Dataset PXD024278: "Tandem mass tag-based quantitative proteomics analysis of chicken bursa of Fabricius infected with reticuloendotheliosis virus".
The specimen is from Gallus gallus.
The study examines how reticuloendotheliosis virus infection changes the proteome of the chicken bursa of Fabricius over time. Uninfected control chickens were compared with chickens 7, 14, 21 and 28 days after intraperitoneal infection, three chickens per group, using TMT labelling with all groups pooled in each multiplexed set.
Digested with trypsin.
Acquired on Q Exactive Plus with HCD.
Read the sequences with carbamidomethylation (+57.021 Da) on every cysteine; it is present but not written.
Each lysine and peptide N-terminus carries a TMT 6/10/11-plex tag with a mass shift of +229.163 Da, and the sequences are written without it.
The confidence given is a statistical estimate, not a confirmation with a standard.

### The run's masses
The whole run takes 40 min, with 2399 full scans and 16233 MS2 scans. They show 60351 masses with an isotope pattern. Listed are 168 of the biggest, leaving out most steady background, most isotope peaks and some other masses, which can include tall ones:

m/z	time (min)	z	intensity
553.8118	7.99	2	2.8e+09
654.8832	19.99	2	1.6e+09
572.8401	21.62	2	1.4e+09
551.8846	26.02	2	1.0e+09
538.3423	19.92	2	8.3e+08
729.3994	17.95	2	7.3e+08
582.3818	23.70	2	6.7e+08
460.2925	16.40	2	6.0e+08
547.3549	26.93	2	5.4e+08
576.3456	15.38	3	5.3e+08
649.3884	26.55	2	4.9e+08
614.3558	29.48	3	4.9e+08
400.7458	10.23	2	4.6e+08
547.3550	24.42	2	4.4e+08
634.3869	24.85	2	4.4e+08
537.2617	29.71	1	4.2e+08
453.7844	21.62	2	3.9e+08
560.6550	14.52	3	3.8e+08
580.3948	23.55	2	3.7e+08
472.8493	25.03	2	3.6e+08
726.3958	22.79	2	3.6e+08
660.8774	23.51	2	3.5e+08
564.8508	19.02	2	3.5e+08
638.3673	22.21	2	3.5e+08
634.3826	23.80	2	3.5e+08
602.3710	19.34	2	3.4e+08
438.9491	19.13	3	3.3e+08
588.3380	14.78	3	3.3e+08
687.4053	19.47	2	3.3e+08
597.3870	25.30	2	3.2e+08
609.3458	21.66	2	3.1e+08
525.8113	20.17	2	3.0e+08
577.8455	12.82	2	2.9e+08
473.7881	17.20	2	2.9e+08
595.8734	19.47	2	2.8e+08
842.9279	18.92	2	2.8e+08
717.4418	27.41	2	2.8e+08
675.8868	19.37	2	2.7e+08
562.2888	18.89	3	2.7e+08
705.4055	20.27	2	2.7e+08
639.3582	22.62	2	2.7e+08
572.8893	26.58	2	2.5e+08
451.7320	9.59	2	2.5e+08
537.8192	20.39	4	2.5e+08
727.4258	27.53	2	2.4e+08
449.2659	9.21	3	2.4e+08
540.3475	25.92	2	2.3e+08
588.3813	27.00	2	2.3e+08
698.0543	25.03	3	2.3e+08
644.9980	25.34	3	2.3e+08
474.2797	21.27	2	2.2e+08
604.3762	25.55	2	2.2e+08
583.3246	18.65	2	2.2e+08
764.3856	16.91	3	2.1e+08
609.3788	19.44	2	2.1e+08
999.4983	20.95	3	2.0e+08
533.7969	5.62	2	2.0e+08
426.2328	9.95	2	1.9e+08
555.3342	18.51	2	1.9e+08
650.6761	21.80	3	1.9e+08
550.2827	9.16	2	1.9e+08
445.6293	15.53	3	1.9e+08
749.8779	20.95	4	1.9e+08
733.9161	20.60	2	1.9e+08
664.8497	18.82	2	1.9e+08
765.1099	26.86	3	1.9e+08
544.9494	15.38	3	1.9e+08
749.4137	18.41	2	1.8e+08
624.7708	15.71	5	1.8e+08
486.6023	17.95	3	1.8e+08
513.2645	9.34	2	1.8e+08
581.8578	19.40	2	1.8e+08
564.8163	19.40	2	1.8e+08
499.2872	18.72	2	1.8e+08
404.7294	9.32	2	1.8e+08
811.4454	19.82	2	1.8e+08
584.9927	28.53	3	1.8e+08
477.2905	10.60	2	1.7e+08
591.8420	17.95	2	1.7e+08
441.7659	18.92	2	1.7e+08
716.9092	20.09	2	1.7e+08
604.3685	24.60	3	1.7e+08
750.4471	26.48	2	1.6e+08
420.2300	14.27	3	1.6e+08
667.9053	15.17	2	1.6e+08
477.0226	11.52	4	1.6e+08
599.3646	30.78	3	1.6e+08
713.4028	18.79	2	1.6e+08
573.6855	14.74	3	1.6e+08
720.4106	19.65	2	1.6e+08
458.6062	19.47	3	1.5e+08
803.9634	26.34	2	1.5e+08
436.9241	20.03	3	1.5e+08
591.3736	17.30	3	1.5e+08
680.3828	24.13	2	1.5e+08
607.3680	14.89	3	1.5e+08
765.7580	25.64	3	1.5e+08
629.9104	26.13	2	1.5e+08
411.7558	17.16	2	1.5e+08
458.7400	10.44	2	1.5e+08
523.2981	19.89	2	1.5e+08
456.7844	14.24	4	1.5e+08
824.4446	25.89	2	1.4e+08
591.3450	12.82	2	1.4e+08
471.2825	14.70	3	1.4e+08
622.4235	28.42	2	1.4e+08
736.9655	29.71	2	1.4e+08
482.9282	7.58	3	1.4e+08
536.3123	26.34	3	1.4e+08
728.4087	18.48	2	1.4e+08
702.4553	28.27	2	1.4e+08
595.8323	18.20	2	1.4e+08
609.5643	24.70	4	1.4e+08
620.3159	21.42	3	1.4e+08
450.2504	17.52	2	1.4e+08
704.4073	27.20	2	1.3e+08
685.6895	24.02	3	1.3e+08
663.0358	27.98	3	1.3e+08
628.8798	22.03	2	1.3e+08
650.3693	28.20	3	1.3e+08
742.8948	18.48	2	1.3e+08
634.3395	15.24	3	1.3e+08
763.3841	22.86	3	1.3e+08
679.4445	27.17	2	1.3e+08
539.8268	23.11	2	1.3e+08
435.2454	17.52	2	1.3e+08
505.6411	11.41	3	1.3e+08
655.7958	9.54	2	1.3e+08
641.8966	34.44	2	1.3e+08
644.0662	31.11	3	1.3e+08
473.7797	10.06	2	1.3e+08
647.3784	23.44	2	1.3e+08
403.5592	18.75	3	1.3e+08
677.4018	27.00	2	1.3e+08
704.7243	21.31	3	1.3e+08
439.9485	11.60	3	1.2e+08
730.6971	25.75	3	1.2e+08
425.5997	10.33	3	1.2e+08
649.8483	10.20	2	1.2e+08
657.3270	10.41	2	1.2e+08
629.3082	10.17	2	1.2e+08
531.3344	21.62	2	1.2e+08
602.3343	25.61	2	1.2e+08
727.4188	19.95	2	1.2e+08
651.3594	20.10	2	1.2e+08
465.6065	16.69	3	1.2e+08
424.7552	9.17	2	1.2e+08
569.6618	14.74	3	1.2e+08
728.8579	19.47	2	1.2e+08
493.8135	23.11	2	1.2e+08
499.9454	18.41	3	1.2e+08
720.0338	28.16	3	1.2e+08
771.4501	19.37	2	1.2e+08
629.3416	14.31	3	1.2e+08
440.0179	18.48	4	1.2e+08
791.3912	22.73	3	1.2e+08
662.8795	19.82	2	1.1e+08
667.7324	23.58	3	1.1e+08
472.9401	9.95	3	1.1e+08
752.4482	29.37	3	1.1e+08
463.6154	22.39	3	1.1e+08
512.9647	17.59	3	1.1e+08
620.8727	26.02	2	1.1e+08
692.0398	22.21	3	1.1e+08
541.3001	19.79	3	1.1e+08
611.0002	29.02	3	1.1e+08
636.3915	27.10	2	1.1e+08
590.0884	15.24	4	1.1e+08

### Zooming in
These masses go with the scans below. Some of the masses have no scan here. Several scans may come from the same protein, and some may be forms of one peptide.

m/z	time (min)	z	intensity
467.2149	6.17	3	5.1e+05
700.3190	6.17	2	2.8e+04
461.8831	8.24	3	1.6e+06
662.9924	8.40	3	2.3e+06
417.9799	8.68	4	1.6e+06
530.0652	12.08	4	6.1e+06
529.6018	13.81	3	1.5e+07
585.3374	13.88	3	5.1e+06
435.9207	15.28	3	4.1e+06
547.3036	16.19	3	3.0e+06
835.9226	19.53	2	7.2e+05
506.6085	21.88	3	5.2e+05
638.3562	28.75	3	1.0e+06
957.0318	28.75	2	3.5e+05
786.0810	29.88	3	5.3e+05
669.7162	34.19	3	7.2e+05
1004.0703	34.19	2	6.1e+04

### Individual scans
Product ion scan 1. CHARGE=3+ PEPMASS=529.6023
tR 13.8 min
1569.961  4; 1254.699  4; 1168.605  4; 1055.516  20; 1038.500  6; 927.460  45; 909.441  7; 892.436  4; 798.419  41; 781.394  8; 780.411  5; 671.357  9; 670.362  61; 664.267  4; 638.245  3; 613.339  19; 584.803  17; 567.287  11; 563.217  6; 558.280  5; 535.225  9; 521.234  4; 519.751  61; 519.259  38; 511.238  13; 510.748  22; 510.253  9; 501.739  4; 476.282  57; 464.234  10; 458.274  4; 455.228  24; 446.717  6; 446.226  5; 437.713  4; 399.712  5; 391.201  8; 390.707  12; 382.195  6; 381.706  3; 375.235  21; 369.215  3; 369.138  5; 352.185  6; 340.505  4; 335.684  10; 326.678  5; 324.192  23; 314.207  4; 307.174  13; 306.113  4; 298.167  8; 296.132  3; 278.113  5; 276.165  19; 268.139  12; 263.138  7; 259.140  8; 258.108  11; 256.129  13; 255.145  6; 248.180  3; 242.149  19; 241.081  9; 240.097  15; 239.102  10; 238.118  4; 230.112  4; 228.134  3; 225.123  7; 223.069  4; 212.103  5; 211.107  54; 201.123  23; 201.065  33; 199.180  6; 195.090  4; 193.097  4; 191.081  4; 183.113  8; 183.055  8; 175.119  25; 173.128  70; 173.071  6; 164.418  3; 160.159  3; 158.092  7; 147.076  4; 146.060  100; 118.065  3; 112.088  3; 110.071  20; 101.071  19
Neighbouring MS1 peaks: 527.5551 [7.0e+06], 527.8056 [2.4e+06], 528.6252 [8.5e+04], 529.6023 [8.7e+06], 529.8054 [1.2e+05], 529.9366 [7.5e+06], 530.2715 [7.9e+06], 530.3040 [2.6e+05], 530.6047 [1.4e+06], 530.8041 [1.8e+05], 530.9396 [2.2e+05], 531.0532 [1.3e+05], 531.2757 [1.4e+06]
ID: no confident match

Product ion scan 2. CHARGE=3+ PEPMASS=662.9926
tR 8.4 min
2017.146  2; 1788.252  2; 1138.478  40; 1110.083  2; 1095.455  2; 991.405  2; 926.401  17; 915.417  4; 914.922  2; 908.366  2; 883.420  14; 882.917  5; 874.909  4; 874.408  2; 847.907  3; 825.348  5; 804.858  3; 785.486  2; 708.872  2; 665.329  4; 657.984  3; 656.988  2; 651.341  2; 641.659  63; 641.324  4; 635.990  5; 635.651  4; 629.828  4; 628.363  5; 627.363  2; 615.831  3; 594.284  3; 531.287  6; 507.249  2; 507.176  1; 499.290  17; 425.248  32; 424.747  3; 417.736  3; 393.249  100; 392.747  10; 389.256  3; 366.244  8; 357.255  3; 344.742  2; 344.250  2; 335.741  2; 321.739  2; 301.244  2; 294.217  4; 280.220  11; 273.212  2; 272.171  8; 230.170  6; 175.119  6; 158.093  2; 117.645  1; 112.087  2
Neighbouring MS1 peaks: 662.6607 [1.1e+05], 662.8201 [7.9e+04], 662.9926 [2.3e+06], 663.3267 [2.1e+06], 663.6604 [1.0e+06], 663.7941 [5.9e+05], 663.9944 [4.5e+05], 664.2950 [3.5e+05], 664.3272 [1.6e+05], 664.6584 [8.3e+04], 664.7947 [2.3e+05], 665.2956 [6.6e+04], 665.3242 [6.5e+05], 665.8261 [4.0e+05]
ID: KM[Oxidation]DPDTCASTGSSR [99%]
Source protein: Disintegrin and metalloproteinase domain-containing protein 10 (RCJMB04_11h1, Q5F3N4)
What each peak is: 175.12 = y1 | 507.25 = y5 | 594.28 = y6 | 825.35 = y8 | 926.40 = y9 | 1138.48 = y11 | 294.22 = b1²⁺ | 425.25 = b3²⁺ | 531.29 = b5²⁺ | 158.09 = y1-NH3 | 785.49 = b3-CH4SO | 641.66 = precursor-CH4SO³⁺ | 656.99 = precursor-H2O³⁺ | 112.09 = R-NH3 immonium | 230.17 = cleaved tag

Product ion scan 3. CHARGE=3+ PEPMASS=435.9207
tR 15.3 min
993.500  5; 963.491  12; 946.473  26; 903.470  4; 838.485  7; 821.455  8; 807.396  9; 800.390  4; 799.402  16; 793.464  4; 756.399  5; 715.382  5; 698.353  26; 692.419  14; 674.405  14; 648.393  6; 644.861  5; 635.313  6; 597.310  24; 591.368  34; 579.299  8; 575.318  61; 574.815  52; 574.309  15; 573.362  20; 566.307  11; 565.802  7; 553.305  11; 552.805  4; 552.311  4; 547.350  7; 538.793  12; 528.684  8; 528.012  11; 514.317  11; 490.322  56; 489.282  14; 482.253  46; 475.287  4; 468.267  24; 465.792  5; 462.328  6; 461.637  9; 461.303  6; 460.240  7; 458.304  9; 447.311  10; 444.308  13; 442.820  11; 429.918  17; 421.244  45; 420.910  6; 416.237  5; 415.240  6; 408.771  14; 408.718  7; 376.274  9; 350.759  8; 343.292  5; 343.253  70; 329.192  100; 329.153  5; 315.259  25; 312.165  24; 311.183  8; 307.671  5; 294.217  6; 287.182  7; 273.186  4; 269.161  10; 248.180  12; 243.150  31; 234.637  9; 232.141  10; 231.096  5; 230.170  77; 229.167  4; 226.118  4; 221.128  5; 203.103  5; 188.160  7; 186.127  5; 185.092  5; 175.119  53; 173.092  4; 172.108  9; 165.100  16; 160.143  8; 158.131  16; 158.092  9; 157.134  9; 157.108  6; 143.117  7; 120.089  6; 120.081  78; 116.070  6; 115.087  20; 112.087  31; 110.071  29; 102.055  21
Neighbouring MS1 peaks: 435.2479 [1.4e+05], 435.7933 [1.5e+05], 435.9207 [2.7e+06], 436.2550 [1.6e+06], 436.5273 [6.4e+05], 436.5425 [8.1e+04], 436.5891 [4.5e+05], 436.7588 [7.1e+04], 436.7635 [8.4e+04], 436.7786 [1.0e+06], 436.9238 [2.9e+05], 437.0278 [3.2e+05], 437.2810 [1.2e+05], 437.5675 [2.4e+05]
ID: IFTTERPGR [99%]
Source protein: Telomerase Cajal body protein 1 (WRAP53, A0A8V0X313)
What each peak is: 175.12 = y1 | 232.14 = y2 | 329.19 = y3 | 165.10 = y3²⁺ | 243.15 = y4²⁺ | 307.67 = y5²⁺ | 715.38 = y6 | 408.72 = y7²⁺ | 963.49 = y8 | 482.25 = y8²⁺ | 343.25 = b1 | 490.32 = b2 | 591.37 = b3 | 692.42 = b4 | 821.46 = b5 | 489.28 = b6²⁺ | 157.11 = y1-H2O | 158.09 = y1-NH3 | 311.18 = y3-H2O | 312.17 = y3-NH3 | 468.27 = y4-NH3 | 234.64 = y4-NH3²⁺ | 597.31 = y5-NH3 | 698.35 = y6-NH3 | 799.40 = y7-NH3 | 946.47 = y8-NH3 | 573.36 = b3-H2O | 674.41 = b4-H2O | 315.26 = a1 | 462.33 = a2 | 793.46 = a5 | 429.92 = precursor-H2O³⁺ | 185.09 = internal-TT-H2O | 203.10 = internal-TT | 231.10 = internal-TE | 102.06 = E immonium | 112.09 = R-NH3 immonium | 120.08 = F immonium | 230.17 = cleaved tag

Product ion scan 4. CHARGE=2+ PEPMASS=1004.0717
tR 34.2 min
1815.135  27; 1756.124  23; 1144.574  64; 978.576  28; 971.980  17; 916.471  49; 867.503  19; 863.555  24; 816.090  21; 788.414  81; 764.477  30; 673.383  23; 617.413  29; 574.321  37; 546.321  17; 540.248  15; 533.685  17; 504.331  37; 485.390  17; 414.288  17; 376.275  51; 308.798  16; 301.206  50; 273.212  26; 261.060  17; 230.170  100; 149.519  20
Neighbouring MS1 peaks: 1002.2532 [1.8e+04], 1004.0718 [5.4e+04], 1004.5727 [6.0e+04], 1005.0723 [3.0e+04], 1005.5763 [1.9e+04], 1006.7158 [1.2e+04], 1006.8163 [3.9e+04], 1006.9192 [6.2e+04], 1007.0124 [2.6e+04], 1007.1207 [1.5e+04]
ID: ALCVDQLDVFLQK [99%]
Source protein: RNA-binding protein 26 (RBM26, A0A1D5NWP6)
What each peak is: 376.28 = y1 | 504.33 = y2 | 617.41 = y3 | 764.48 = y4 | 863.56 = y5 | 978.58 = y6 | 301.21 = b1 | 414.29 = b2 | 574.32 = b3 | 673.38 = b4 | 788.41 = b5 | 916.47 = b6 | 1144.57 = b8 | 273.21 = a1 | 546.32 = a3 | 230.17 = cleaved tag

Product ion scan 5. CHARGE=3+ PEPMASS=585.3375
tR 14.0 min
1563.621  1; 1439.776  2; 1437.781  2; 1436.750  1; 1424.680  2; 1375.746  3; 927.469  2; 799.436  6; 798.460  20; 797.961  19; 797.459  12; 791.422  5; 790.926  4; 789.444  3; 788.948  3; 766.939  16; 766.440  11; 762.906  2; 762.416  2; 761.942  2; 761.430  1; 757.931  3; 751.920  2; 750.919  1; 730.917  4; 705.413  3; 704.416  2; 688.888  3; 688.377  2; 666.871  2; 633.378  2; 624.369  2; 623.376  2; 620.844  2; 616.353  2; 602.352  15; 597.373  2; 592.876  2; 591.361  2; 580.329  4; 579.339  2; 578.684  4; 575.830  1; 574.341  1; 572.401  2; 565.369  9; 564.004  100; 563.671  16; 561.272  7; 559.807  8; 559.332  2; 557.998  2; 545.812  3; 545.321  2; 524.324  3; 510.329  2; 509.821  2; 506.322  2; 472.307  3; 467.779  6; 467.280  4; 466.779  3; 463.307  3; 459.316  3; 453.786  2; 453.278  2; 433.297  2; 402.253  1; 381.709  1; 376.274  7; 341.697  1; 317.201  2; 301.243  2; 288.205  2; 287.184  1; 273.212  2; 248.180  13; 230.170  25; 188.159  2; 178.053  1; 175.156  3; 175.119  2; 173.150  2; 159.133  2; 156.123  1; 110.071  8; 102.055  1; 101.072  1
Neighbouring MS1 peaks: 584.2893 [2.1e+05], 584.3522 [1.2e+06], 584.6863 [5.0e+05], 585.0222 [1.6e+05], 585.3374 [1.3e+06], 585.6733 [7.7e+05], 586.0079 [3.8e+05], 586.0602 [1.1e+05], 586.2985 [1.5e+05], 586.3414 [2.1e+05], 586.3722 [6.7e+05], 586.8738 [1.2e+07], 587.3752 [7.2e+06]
ID: SEDKAEIM[Oxidation]K [90%]
Source protein: RNA-binding protein 26 (RBM26, A0A1D5NWP6)
What each peak is: 376.27 = y1 | 597.37 = y6²⁺ | 1437.78 = y8 | 317.20 = b1 | 561.27 = b3 | 559.81 = b6²⁺ | 616.35 = b7²⁺ | 565.37 = y6-CH4SO²⁺ | 564.00 = precursor-CH4SO³⁺ | 579.34 = precursor-H2O³⁺ | 102.06 = E immonium | 230.17 = cleaved tag

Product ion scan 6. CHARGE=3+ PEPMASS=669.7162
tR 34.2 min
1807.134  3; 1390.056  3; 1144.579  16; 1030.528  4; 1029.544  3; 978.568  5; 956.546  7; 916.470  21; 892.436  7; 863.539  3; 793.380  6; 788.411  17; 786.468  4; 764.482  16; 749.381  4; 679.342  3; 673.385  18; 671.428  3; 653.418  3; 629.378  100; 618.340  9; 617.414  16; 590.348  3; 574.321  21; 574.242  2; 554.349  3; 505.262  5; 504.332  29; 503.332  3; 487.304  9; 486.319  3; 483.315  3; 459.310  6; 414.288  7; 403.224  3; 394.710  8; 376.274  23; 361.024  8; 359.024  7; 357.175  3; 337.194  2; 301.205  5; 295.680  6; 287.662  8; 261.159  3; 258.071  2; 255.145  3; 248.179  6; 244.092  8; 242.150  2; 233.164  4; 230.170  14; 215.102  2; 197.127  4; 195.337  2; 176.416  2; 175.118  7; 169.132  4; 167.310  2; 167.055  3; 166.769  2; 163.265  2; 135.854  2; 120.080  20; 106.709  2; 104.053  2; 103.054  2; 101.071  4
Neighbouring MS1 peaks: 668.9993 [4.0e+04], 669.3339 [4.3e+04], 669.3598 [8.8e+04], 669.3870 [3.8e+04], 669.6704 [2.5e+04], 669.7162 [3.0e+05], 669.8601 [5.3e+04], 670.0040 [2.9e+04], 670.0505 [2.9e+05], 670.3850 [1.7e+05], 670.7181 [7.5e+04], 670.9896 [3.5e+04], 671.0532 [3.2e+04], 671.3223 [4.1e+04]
Same neutral mass as scan 4, in a different charge state and at about the same time. The peaks in common include that scan's b5, b6, b8, y1, y2, y3, y4 and y6.
ID: ALCVDQLDVFLQK [99%]
Source protein: RNA-binding protein 26 (RBM26, A0A1D5NWP6)
What each peak is: 376.27 = y1 | 504.33 = y2 | 617.41 = y3 | 764.48 = y4 | 978.57 = y6 | 301.21 = b1 | 414.29 = b2 | 574.32 = b3 | 673.39 = b4 | 788.41 = b5 | 916.47 = b6 | 1029.54 = b7 | 1144.58 = b8 | 486.32 = y2-H2O | 487.30 = y2-NH3 | 215.10 = internal-VD | 233.16 = internal-FL-CO | 242.15 = internal-QL | 244.09 = internal-DQ | 261.16 = internal-FL | 357.18 = internal-DQL | 101.07 = Q immonium | 120.08 = F immonium | 230.17 = cleaved tag

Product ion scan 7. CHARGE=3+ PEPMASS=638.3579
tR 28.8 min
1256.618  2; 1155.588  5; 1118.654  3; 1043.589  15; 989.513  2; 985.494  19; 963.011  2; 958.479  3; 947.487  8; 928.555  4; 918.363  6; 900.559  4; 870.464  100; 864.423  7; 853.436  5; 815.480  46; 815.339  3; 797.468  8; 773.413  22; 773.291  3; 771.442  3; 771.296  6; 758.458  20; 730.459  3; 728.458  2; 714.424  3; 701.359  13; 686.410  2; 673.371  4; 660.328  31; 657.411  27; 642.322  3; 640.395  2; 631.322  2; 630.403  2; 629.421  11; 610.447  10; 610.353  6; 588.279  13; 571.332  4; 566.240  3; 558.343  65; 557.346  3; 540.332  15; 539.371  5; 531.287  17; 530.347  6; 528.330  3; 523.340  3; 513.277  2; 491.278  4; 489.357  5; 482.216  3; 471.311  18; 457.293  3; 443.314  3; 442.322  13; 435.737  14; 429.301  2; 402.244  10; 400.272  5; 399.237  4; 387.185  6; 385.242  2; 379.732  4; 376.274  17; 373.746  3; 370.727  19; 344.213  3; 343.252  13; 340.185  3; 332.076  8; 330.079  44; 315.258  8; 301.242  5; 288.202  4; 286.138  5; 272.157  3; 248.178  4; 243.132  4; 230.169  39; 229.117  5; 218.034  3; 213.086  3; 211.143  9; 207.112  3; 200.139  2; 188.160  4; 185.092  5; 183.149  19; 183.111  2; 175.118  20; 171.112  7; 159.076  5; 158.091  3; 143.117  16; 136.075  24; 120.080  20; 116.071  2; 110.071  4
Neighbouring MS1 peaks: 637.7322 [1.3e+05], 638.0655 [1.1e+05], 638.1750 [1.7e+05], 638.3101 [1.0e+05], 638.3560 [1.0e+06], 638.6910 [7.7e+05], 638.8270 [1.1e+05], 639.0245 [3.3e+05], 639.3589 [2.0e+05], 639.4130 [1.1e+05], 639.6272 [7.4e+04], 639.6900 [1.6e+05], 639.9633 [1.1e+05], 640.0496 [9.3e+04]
ID: LGASVTGIDPLEENIR [99%]
Source protein: Ubiquinone biosynthesis O-methyltransferase, mitochondrial (COQ3, A0A8V0XNX8)
What each peak is: 175.12 = y1 | 288.20 = y2 | 402.24 = y3 | 531.29 = y4 | 660.33 = y5 | 773.41 = y6 | 870.46 = y7 | 435.74 = y7²⁺ | 985.49 = y8 | 1155.59 = y10 | 343.25 = b1 | 400.27 = b2 | 471.31 = b3 | 558.34 = b4 | 657.41 = b5 | 758.46 = b6 | 815.48 = b7 | 928.56 = b8 | 1043.59 = b9 | 158.09 = y1-NH3 | 513.28 = y4-H2O | 642.32 = y5-H2O | 853.44 = y7-NH3 | 540.33 = b4-H2O | 797.47 = b7-H2O | 315.26 = a1 | 443.31 = a3 | 530.35 = a4 | 730.46 = a6 | 143.12 = internal-GI-CO | 159.08 = internal-AS | 171.11 = internal-GI | 183.15 = internal-PL-CO | 185.09 = internal-DP-CO | 211.14 = internal-PL | 213.09 = internal-DP | 229.12 = internal-ID | 243.13 = internal-LE | 272.16 = internal-TGI | 286.14 = internal-GID | 340.19 = internal-PLE | 387.19 = internal-TGID | 230.17 = cleaved tag

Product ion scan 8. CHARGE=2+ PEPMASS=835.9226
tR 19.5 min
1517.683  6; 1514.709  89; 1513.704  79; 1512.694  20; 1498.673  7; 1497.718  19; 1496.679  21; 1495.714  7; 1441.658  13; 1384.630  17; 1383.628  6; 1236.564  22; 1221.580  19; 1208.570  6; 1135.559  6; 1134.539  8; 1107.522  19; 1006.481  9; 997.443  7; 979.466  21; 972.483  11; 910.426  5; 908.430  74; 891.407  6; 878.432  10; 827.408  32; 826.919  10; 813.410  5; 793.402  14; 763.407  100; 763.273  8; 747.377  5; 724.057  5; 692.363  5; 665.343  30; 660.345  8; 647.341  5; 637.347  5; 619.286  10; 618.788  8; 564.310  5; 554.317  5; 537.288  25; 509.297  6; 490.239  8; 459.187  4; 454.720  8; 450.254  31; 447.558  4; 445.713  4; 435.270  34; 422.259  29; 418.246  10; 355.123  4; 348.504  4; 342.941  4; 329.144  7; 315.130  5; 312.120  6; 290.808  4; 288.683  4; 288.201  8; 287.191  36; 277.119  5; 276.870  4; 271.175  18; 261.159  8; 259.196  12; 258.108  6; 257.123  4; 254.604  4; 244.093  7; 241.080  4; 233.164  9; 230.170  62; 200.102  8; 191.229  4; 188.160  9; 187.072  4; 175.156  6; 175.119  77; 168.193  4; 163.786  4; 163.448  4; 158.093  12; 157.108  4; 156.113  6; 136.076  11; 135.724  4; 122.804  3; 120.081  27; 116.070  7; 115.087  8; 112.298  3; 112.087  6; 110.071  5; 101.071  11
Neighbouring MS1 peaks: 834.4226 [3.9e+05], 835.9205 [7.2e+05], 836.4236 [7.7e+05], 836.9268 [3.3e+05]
ID: GYSQQDAQEFLR [99%]
Source protein: Ubiquitin carboxyl-terminal hydrolase (USP33, A0A8V0ZQA0)
What each peak is: 175.12 = y1 | 288.20 = y2 | 435.27 = y3 | 564.31 = y4 | 692.36 = y5 | 763.41 = y6 | 878.43 = y7 | 1006.48 = y8 | 1134.54 = y9 | 1221.58 = y10 | 1384.63 = y11 | 287.19 = b1 | 450.25 = b2 | 537.29 = b3 | 665.34 = b4 | 793.40 = b5 | 908.43 = b6 | 979.47 = b7 | 1107.52 = b8 | 1236.56 = b9 | 1383.63 = b10 | 157.11 = y1-H2O | 158.09 = y1-NH3 | 271.18 = y2-NH3 | 418.25 = y3-NH3 | 647.34 = b4-H2O | 891.41 = b6-NH3 | 259.20 = a1 | 422.26 = a2 | 509.30 = a3 | 637.35 = a4 | 1208.57 = a9 | 826.92 = precursor-H2O²⁺ | 827.41 = precursor-NH3²⁺ | 187.07 = internal-DA | 200.10 = internal-AQ | 233.16 = internal-FL-CO | 244.09 = internal-QD | 257.12 = internal-QQ | 258.11 = internal-QE | 261.16 = internal-FL | 277.12 = internal-EF | 315.13 = internal-QDA | 329.14 = internal-AQE | 101.07 = Q immonium | 112.09 = R-NH3 immonium | 120.08 = F immonium | 136.08 = Y immonium | 230.17 = cleaved tag

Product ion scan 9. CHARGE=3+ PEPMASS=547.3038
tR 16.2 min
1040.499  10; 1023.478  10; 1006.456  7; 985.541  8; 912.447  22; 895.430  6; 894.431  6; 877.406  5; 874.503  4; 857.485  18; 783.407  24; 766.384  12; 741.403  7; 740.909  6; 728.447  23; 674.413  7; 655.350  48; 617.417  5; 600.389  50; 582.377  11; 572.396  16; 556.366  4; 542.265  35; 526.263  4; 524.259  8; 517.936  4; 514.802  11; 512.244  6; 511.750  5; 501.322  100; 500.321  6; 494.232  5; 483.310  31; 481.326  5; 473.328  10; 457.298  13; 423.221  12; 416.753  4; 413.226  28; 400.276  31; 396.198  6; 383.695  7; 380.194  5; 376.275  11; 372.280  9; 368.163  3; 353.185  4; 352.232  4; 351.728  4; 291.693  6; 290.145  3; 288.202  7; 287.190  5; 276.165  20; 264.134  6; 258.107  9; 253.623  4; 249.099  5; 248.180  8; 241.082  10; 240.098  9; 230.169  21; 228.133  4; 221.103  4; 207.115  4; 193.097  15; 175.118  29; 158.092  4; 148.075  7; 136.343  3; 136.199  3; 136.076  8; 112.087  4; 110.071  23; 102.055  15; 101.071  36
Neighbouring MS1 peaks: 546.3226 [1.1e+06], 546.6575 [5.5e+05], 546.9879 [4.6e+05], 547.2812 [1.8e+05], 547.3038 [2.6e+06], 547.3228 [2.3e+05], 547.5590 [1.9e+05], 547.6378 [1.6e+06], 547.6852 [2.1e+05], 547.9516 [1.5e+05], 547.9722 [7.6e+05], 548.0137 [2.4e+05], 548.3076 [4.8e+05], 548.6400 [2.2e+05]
ID: GLTVQEQLEHTR [99%]
Source protein: Chromodomain helicase DNA binding protein 2 (CHD2, A0A8V0Z847)
What each peak is: 175.12 = y1 | 276.17 = y2 | 413.23 = y3 | 207.12 = y3²⁺ | 542.27 = y4 | 655.35 = y5 | 783.41 = y6 | 912.45 = y7 | 1040.50 = y8 | 287.19 = b1 | 400.28 = b2 | 501.32 = b3 | 600.39 = b4 | 728.45 = b5 | 857.49 = b6 | 985.54 = b7 | 158.09 = y1-NH3 | 396.20 = y3-NH3 | 524.26 = y4-H2O | 766.38 = y6-NH3 | 383.70 = y6-NH3²⁺ | 894.43 = y7-H2O | 895.43 = y7-NH3 | 1023.48 = y8-NH3 | 511.75 = y8-H2O²⁺ | 512.24 = y8-NH3²⁺ | 483.31 = b3-H2O | 582.38 = b4-H2O | 372.28 = a2 | 473.33 = a3 | 572.40 = a4 | 228.13 = internal-VQ | 240.10 = internal-QE-H2O | 258.11 = internal-QE | 101.07 = Q immonium | 102.06 = E immonium | 110.07 = H immonium | 112.09 = R-NH3 immonium | 230.17 = cleaved tag

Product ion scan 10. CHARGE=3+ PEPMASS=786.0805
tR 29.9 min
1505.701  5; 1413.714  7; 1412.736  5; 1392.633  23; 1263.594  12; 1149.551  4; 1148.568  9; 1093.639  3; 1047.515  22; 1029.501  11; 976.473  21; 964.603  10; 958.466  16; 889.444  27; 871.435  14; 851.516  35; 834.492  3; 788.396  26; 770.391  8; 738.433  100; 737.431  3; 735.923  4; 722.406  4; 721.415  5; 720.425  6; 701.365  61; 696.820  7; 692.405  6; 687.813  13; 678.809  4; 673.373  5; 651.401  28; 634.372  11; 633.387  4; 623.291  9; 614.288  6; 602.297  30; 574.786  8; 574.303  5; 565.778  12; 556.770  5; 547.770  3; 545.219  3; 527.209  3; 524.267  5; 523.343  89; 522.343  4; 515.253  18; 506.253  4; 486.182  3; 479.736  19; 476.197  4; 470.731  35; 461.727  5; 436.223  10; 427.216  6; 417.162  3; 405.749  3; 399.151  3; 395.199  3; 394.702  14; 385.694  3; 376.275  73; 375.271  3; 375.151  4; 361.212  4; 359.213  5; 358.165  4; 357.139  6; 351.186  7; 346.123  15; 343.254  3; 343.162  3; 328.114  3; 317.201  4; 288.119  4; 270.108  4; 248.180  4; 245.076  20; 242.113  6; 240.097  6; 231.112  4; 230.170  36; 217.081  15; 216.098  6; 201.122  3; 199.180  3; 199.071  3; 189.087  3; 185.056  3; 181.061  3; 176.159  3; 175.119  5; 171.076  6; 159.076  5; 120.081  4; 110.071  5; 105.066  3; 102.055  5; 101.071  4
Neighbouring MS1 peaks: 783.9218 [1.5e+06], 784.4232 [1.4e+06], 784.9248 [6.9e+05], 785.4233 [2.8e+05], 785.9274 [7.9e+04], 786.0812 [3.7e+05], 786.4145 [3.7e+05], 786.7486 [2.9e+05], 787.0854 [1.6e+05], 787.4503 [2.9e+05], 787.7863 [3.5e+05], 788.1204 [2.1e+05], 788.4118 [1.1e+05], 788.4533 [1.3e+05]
ID: ENEVSTSATDELLSQFK [99%]
Source protein: Chromodomain helicase DNA binding protein 2 (CHD2, A0A8V0Z847)
What each peak is: 376.28 = y1 | 523.34 = y2 | 651.40 = y3 | 738.43 = y4 | 851.52 = y5 | 964.60 = y6 | 1093.64 = y7 | 359.21 = b1 | 602.30 = b3 | 701.37 = b4 | 788.40 = b5 | 889.44 = b6 | 976.47 = b7 | 1047.52 = b8 | 1148.57 = b9 | 1263.59 = b10 | 1392.63 = b11 | 1505.70 = b12 | 633.39 = y3-H2O | 634.37 = y3-NH3 | 720.43 = y4-H2O | 834.49 = y5-NH3 | 770.39 = b5-H2O | 871.44 = b6-H2O | 958.47 = b7-H2O | 1029.50 = b8-H2O | 574.30 = a3 | 673.37 = a4 | 159.08 = internal-SA | 171.08 = internal-ST-H2O | 189.09 = internal-ST | 199.07 = internal-TD-H2O | 201.12 = internal-LS | 216.10 = internal-SQ | 217.08 = internal-TD | 245.08 = internal-DE | 270.11 = internal-ATD-H2O | 288.12 = internal-ATD | 328.11 = internal-TDE-H2O | 343.16 = internal-NEV | 346.12 = internal-TDE | 375.15 = internal-SATD | 417.16 = internal-ATDE | 101.07 = Q immonium | 102.06 = E immonium | 120.08 = F immonium | 230.17 = cleaved tag

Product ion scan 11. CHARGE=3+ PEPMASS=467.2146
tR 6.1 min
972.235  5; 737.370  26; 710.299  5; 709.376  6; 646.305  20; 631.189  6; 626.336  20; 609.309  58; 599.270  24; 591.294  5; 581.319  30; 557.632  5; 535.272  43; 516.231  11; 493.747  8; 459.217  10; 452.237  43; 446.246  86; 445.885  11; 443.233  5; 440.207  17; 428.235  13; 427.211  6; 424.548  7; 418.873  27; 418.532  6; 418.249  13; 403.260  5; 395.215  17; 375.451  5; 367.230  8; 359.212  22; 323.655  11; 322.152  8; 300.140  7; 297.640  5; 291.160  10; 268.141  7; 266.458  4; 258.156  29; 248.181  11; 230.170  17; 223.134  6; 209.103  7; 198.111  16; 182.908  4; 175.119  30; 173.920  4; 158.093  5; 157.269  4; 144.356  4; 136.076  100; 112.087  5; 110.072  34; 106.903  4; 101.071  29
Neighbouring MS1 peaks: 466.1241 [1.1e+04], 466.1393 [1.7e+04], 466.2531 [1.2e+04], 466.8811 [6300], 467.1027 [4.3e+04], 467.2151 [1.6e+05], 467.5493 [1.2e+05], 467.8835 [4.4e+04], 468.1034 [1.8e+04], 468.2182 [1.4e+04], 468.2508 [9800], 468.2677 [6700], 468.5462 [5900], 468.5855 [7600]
ID: ESYQM[Oxidation]GHM[Oxidation]R [99%]
Source protein: Disintegrin and metalloproteinase domain-containing protein 10 (RCJMB04_11h1, Q5F3N4)
What each peak is: 175.12 = y1 | 322.15 = y2 | 459.22 = y3 | 516.23 = y4 | 359.21 = b1 | 446.25 = b2 | 609.31 = b3 | 737.37 = b4 | 158.09 = y1-NH3 | 258.16 = y2-CH4SO | 395.22 = y3-CH4SO | 452.24 = y4-CH4SO | 599.27 = y5-CH4SO | 428.24 = b2-H2O | 591.29 = b3-H2O | 418.25 = a2 | 581.32 = a3 | 709.38 = a4 | 445.89 = precursor-CH4SO³⁺ | 101.07 = Q immonium | 110.07 = H immonium | 112.09 = R-NH3 immonium | 136.08 = Y immonium | 230.17 = cleaved tag

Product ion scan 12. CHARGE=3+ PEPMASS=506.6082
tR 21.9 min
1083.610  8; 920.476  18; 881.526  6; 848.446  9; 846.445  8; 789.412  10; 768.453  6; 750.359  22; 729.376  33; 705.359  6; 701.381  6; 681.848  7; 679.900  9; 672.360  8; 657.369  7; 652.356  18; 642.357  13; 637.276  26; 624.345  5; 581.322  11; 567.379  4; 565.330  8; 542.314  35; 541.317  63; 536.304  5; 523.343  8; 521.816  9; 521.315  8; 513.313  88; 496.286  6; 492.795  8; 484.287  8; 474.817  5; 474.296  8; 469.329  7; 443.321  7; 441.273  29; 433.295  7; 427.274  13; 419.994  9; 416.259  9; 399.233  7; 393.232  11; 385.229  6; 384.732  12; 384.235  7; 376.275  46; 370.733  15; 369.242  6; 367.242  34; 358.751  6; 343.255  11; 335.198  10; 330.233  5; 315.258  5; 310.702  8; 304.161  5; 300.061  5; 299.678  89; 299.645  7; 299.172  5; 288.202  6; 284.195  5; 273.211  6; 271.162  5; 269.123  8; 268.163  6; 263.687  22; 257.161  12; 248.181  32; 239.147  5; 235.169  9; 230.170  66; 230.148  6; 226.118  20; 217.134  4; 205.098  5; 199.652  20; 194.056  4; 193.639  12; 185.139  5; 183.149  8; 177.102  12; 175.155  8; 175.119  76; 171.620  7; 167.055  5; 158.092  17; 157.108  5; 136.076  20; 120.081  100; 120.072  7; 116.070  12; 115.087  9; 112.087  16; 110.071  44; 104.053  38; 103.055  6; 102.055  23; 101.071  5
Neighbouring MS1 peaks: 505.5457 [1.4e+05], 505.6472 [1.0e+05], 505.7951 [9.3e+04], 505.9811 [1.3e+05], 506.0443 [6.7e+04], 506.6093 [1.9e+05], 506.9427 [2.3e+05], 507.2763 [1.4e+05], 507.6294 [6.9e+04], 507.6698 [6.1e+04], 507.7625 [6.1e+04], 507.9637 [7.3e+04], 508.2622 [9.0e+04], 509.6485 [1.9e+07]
ID: RPDAVLMAMER [99%]
Source protein: Telomerase Cajal body protein 1 (WRAP53, A0A8V0X313)
What each peak is: 175.12 = y1 | 304.16 = y2 | 637.28 = y5 | 750.36 = y6 | 920.48 = y8 | 193.64 = b1²⁺ | 299.68 = b3²⁺ | 335.20 = b4²⁺ | 768.45 = b5 | 384.73 = b5²⁺ | 881.53 = b6 | 441.27 = b6²⁺ | 1083.61 = b8 | 542.31 = b8²⁺ | 672.36 = b10²⁺ | 157.11 = y1-H2O | 158.09 = y1-NH3 | 581.32 = b3-NH3 | 652.36 = b4-NH3 | 284.20 = internal-AVL | 102.06 = E immonium | 104.05 = M immonium | 112.09 = R-NH3 immonium | 230.17 = cleaved tag

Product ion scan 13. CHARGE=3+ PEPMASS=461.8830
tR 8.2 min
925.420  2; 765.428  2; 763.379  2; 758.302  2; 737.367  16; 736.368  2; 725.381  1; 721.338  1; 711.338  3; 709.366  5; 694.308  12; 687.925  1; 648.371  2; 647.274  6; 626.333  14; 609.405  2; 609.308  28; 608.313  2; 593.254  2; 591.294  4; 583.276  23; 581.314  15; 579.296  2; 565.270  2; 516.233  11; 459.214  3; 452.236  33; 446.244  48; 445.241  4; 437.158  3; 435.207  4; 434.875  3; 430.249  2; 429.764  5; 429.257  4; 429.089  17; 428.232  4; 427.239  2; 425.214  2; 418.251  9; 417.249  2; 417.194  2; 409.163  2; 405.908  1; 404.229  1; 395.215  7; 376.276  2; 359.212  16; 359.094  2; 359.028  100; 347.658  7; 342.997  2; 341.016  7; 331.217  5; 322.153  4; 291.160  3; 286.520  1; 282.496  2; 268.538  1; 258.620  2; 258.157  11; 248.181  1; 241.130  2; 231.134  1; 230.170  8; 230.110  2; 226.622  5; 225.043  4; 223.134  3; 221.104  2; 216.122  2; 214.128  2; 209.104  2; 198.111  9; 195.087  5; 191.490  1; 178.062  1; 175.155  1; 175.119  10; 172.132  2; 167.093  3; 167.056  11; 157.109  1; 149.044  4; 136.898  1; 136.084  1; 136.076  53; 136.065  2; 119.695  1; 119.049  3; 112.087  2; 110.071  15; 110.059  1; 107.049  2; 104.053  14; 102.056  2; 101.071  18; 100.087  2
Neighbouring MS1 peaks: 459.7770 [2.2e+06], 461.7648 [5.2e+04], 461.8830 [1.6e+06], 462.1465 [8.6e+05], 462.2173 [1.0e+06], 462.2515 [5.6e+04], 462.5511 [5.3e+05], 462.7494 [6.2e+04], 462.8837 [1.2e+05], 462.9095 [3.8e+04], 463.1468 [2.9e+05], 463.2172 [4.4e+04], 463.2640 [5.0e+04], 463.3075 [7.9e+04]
Against scan 11, this peptide measures about 15.99 Da lighter. Recurring here: that scan's b1, b2, b3, b4, y1, y2, y3 and y4.
ID: ESYQMGHM[Oxidation]R [99%]
Source protein: Disintegrin and metalloproteinase domain-containing protein 10 (RCJMB04_11h1, Q5F3N4)
What each peak is: 175.12 = y1 | 322.15 = y2 | 459.21 = y3 | 230.11 = y3²⁺ | 516.23 = y4 | 258.62 = y4²⁺ | 647.27 = y5 | 359.21 = b1 | 446.24 = b2 | 609.31 = b3 | 737.37 = b4 | 925.42 = b6 | 157.11 = y1-H2O | 258.16 = y2-CH4SO | 395.22 = y3-CH4SO | 198.11 = y3-CH4SO²⁺ | 452.24 = y4-CH4SO | 226.62 = y4-CH4SO²⁺ | 583.28 = y5-CH4SO | 711.34 = y6-CH4SO | 758.30 = y6-NH3 | 428.23 = b2-H2O | 591.29 = b3-H2O | 331.22 = a1 | 418.25 = a2 | 581.31 = a3 | 709.37 = a4 | 101.07 = Q immonium | 102.06 = E immonium | 104.05 = M immonium | 110.07 = H immonium | 112.09 = R-NH3 immonium | 136.08 = Y immonium | 230.17 = cleaved tag

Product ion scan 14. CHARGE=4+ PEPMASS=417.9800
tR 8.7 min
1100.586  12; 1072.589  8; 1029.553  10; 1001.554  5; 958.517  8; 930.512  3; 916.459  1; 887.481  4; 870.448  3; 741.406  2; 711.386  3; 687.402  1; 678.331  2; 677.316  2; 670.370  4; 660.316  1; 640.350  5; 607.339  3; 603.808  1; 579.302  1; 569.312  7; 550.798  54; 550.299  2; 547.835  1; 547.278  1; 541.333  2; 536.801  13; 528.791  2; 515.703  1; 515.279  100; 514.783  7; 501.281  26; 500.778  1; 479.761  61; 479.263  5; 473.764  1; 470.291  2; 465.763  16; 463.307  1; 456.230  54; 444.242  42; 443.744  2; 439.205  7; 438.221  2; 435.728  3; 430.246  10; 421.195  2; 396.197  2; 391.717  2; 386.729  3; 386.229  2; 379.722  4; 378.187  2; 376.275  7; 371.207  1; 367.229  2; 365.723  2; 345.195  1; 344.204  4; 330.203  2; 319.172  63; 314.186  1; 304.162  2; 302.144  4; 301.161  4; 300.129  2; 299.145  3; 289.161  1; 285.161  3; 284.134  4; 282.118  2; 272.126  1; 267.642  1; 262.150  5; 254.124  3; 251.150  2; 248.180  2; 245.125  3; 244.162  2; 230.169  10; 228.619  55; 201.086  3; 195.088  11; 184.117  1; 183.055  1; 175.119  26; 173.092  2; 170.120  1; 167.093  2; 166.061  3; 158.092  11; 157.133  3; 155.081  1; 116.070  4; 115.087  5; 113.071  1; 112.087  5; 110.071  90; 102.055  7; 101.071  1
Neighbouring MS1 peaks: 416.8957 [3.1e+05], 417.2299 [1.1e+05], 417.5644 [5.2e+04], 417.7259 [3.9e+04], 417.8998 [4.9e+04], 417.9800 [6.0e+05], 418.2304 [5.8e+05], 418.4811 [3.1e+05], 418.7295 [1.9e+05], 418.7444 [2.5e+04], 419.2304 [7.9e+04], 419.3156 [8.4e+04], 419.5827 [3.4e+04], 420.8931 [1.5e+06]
ID: TRAEAEAAAIHGSR [99%]
Source protein: RNA-binding protein 26 (RBM26, A0A1D5NWP6)
What each peak is: 175.12 = y1 | 262.15 = y2 | 319.17 = y3 | 456.23 = y4 | 228.62 = y4²⁺ | 569.31 = y5 | 285.16 = y5²⁺ | 640.35 = y6 | 711.39 = y7 | 391.72 = y8²⁺ | 244.16 = b2²⁺ | 687.40 = b4 | 344.20 = b4²⁺ | 379.72 = b5²⁺ | 887.48 = b6 | 444.24 = b6²⁺ | 958.52 = b7 | 479.76 = b7²⁺ | 1029.55 = b8 | 515.28 = b8²⁺ | 1100.59 = b9 | 550.80 = b9²⁺ | 607.34 = b10²⁺ | 158.09 = y1-NH3 | 245.13 = y2-NH3 | 301.16 = y3-H2O | 302.14 = y3-NH3 | 438.22 = y4-H2O | 439.21 = y4-NH3 | 547.28 = y11-H2O²⁺ | 470.29 = b2-NH3 | 541.33 = b3-NH3 | 670.37 = b4-NH3 | 741.41 = b5-NH3 | 371.21 = b5-NH3²⁺ | 870.45 = b6-NH3 | 435.73 = b6-NH3²⁺ | 1001.55 = a8 | 1072.59 = a9 | 167.09 = internal-HG-CO | 173.09 = internal-AE-CO | 195.09 = internal-HG | 201.09 = internal-AE | 251.15 = internal-IH | 272.13 = internal-AEA | 282.12 = internal-HGS | 102.06 = E immonium | 110.07 = H immonium | 112.09 = R-NH3 immonium | 230.17 = cleaved tag

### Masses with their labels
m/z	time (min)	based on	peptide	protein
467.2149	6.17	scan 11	ESYQM[Oxidation]GHM[Oxidation]R	Disintegrin and metalloproteinase domain-containing protein 10 (Q5F3N4)
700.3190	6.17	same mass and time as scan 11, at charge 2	ESYQM[Oxidation]GHM[Oxidation]R	Disintegrin and metalloproteinase domain-containing protein 10 (Q5F3N4)
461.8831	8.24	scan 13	ESYQMGHM[Oxidation]R	Disintegrin and metalloproteinase domain-containing protein 10 (Q5F3N4)
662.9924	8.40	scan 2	KM[Oxidation]DPDTCASTGSSR	Disintegrin and metalloproteinase domain-containing protein 10 (Q5F3N4)
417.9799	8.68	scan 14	TRAEAEAAAIHGSR	RBM26
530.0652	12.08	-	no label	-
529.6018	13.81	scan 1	no label	-
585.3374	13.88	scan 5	SEDKAEIM[Oxidation]K	RBM26
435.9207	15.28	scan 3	IFTTERPGR	WRAP53
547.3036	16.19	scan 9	GLTVQEQLEHTR	CHD2
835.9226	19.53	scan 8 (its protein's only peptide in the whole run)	GYSQQDAQEFLR	USP33 (rests on one peptide)
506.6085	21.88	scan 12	RPDAVLMAMER	WRAP53
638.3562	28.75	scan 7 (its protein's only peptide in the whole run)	LGASVTGIDPLEENIR	COQ3 (rests on one peptide)
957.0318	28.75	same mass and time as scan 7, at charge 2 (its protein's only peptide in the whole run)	LGASVTGIDPLEENIR	COQ3 (rests on one peptide)
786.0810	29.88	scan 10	ENEVSTSATDELLSQFK	CHD2
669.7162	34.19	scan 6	ALCVDQLDVFLQK	RBM26
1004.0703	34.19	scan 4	ALCVDQLDVFLQK	RBM26

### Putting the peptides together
- Scans 2, 11 and 13: 2 peptides of Disintegrin and metalloproteinase domain-containing protein 10 (RCJMB04_11h1, Q5F3N4). These scans cover residues 602-615 and 740-748 of its 749 residues.
- Scans 3 and 12: 2 peptides of Telomerase Cajal body protein 1 (WRAP53, A0A8V0X313). These scans cover residues 200-208 and 297-307 of its 673 residues.
- Scans 4, 5, 6 and 14: 3 peptides of RNA-binding protein 26 (RBM26, A0A1D5NWP6). These scans cover residues 51-63, 775-783 and 946-959 of its 1019 residues.
- Scans 9 and 10: 2 peptides of Chromodomain helicase DNA binding protein 2 (CHD2, A0A8V0Z847). These scans cover residues 1009-1025 and 1497-1508 of its 1838 residues.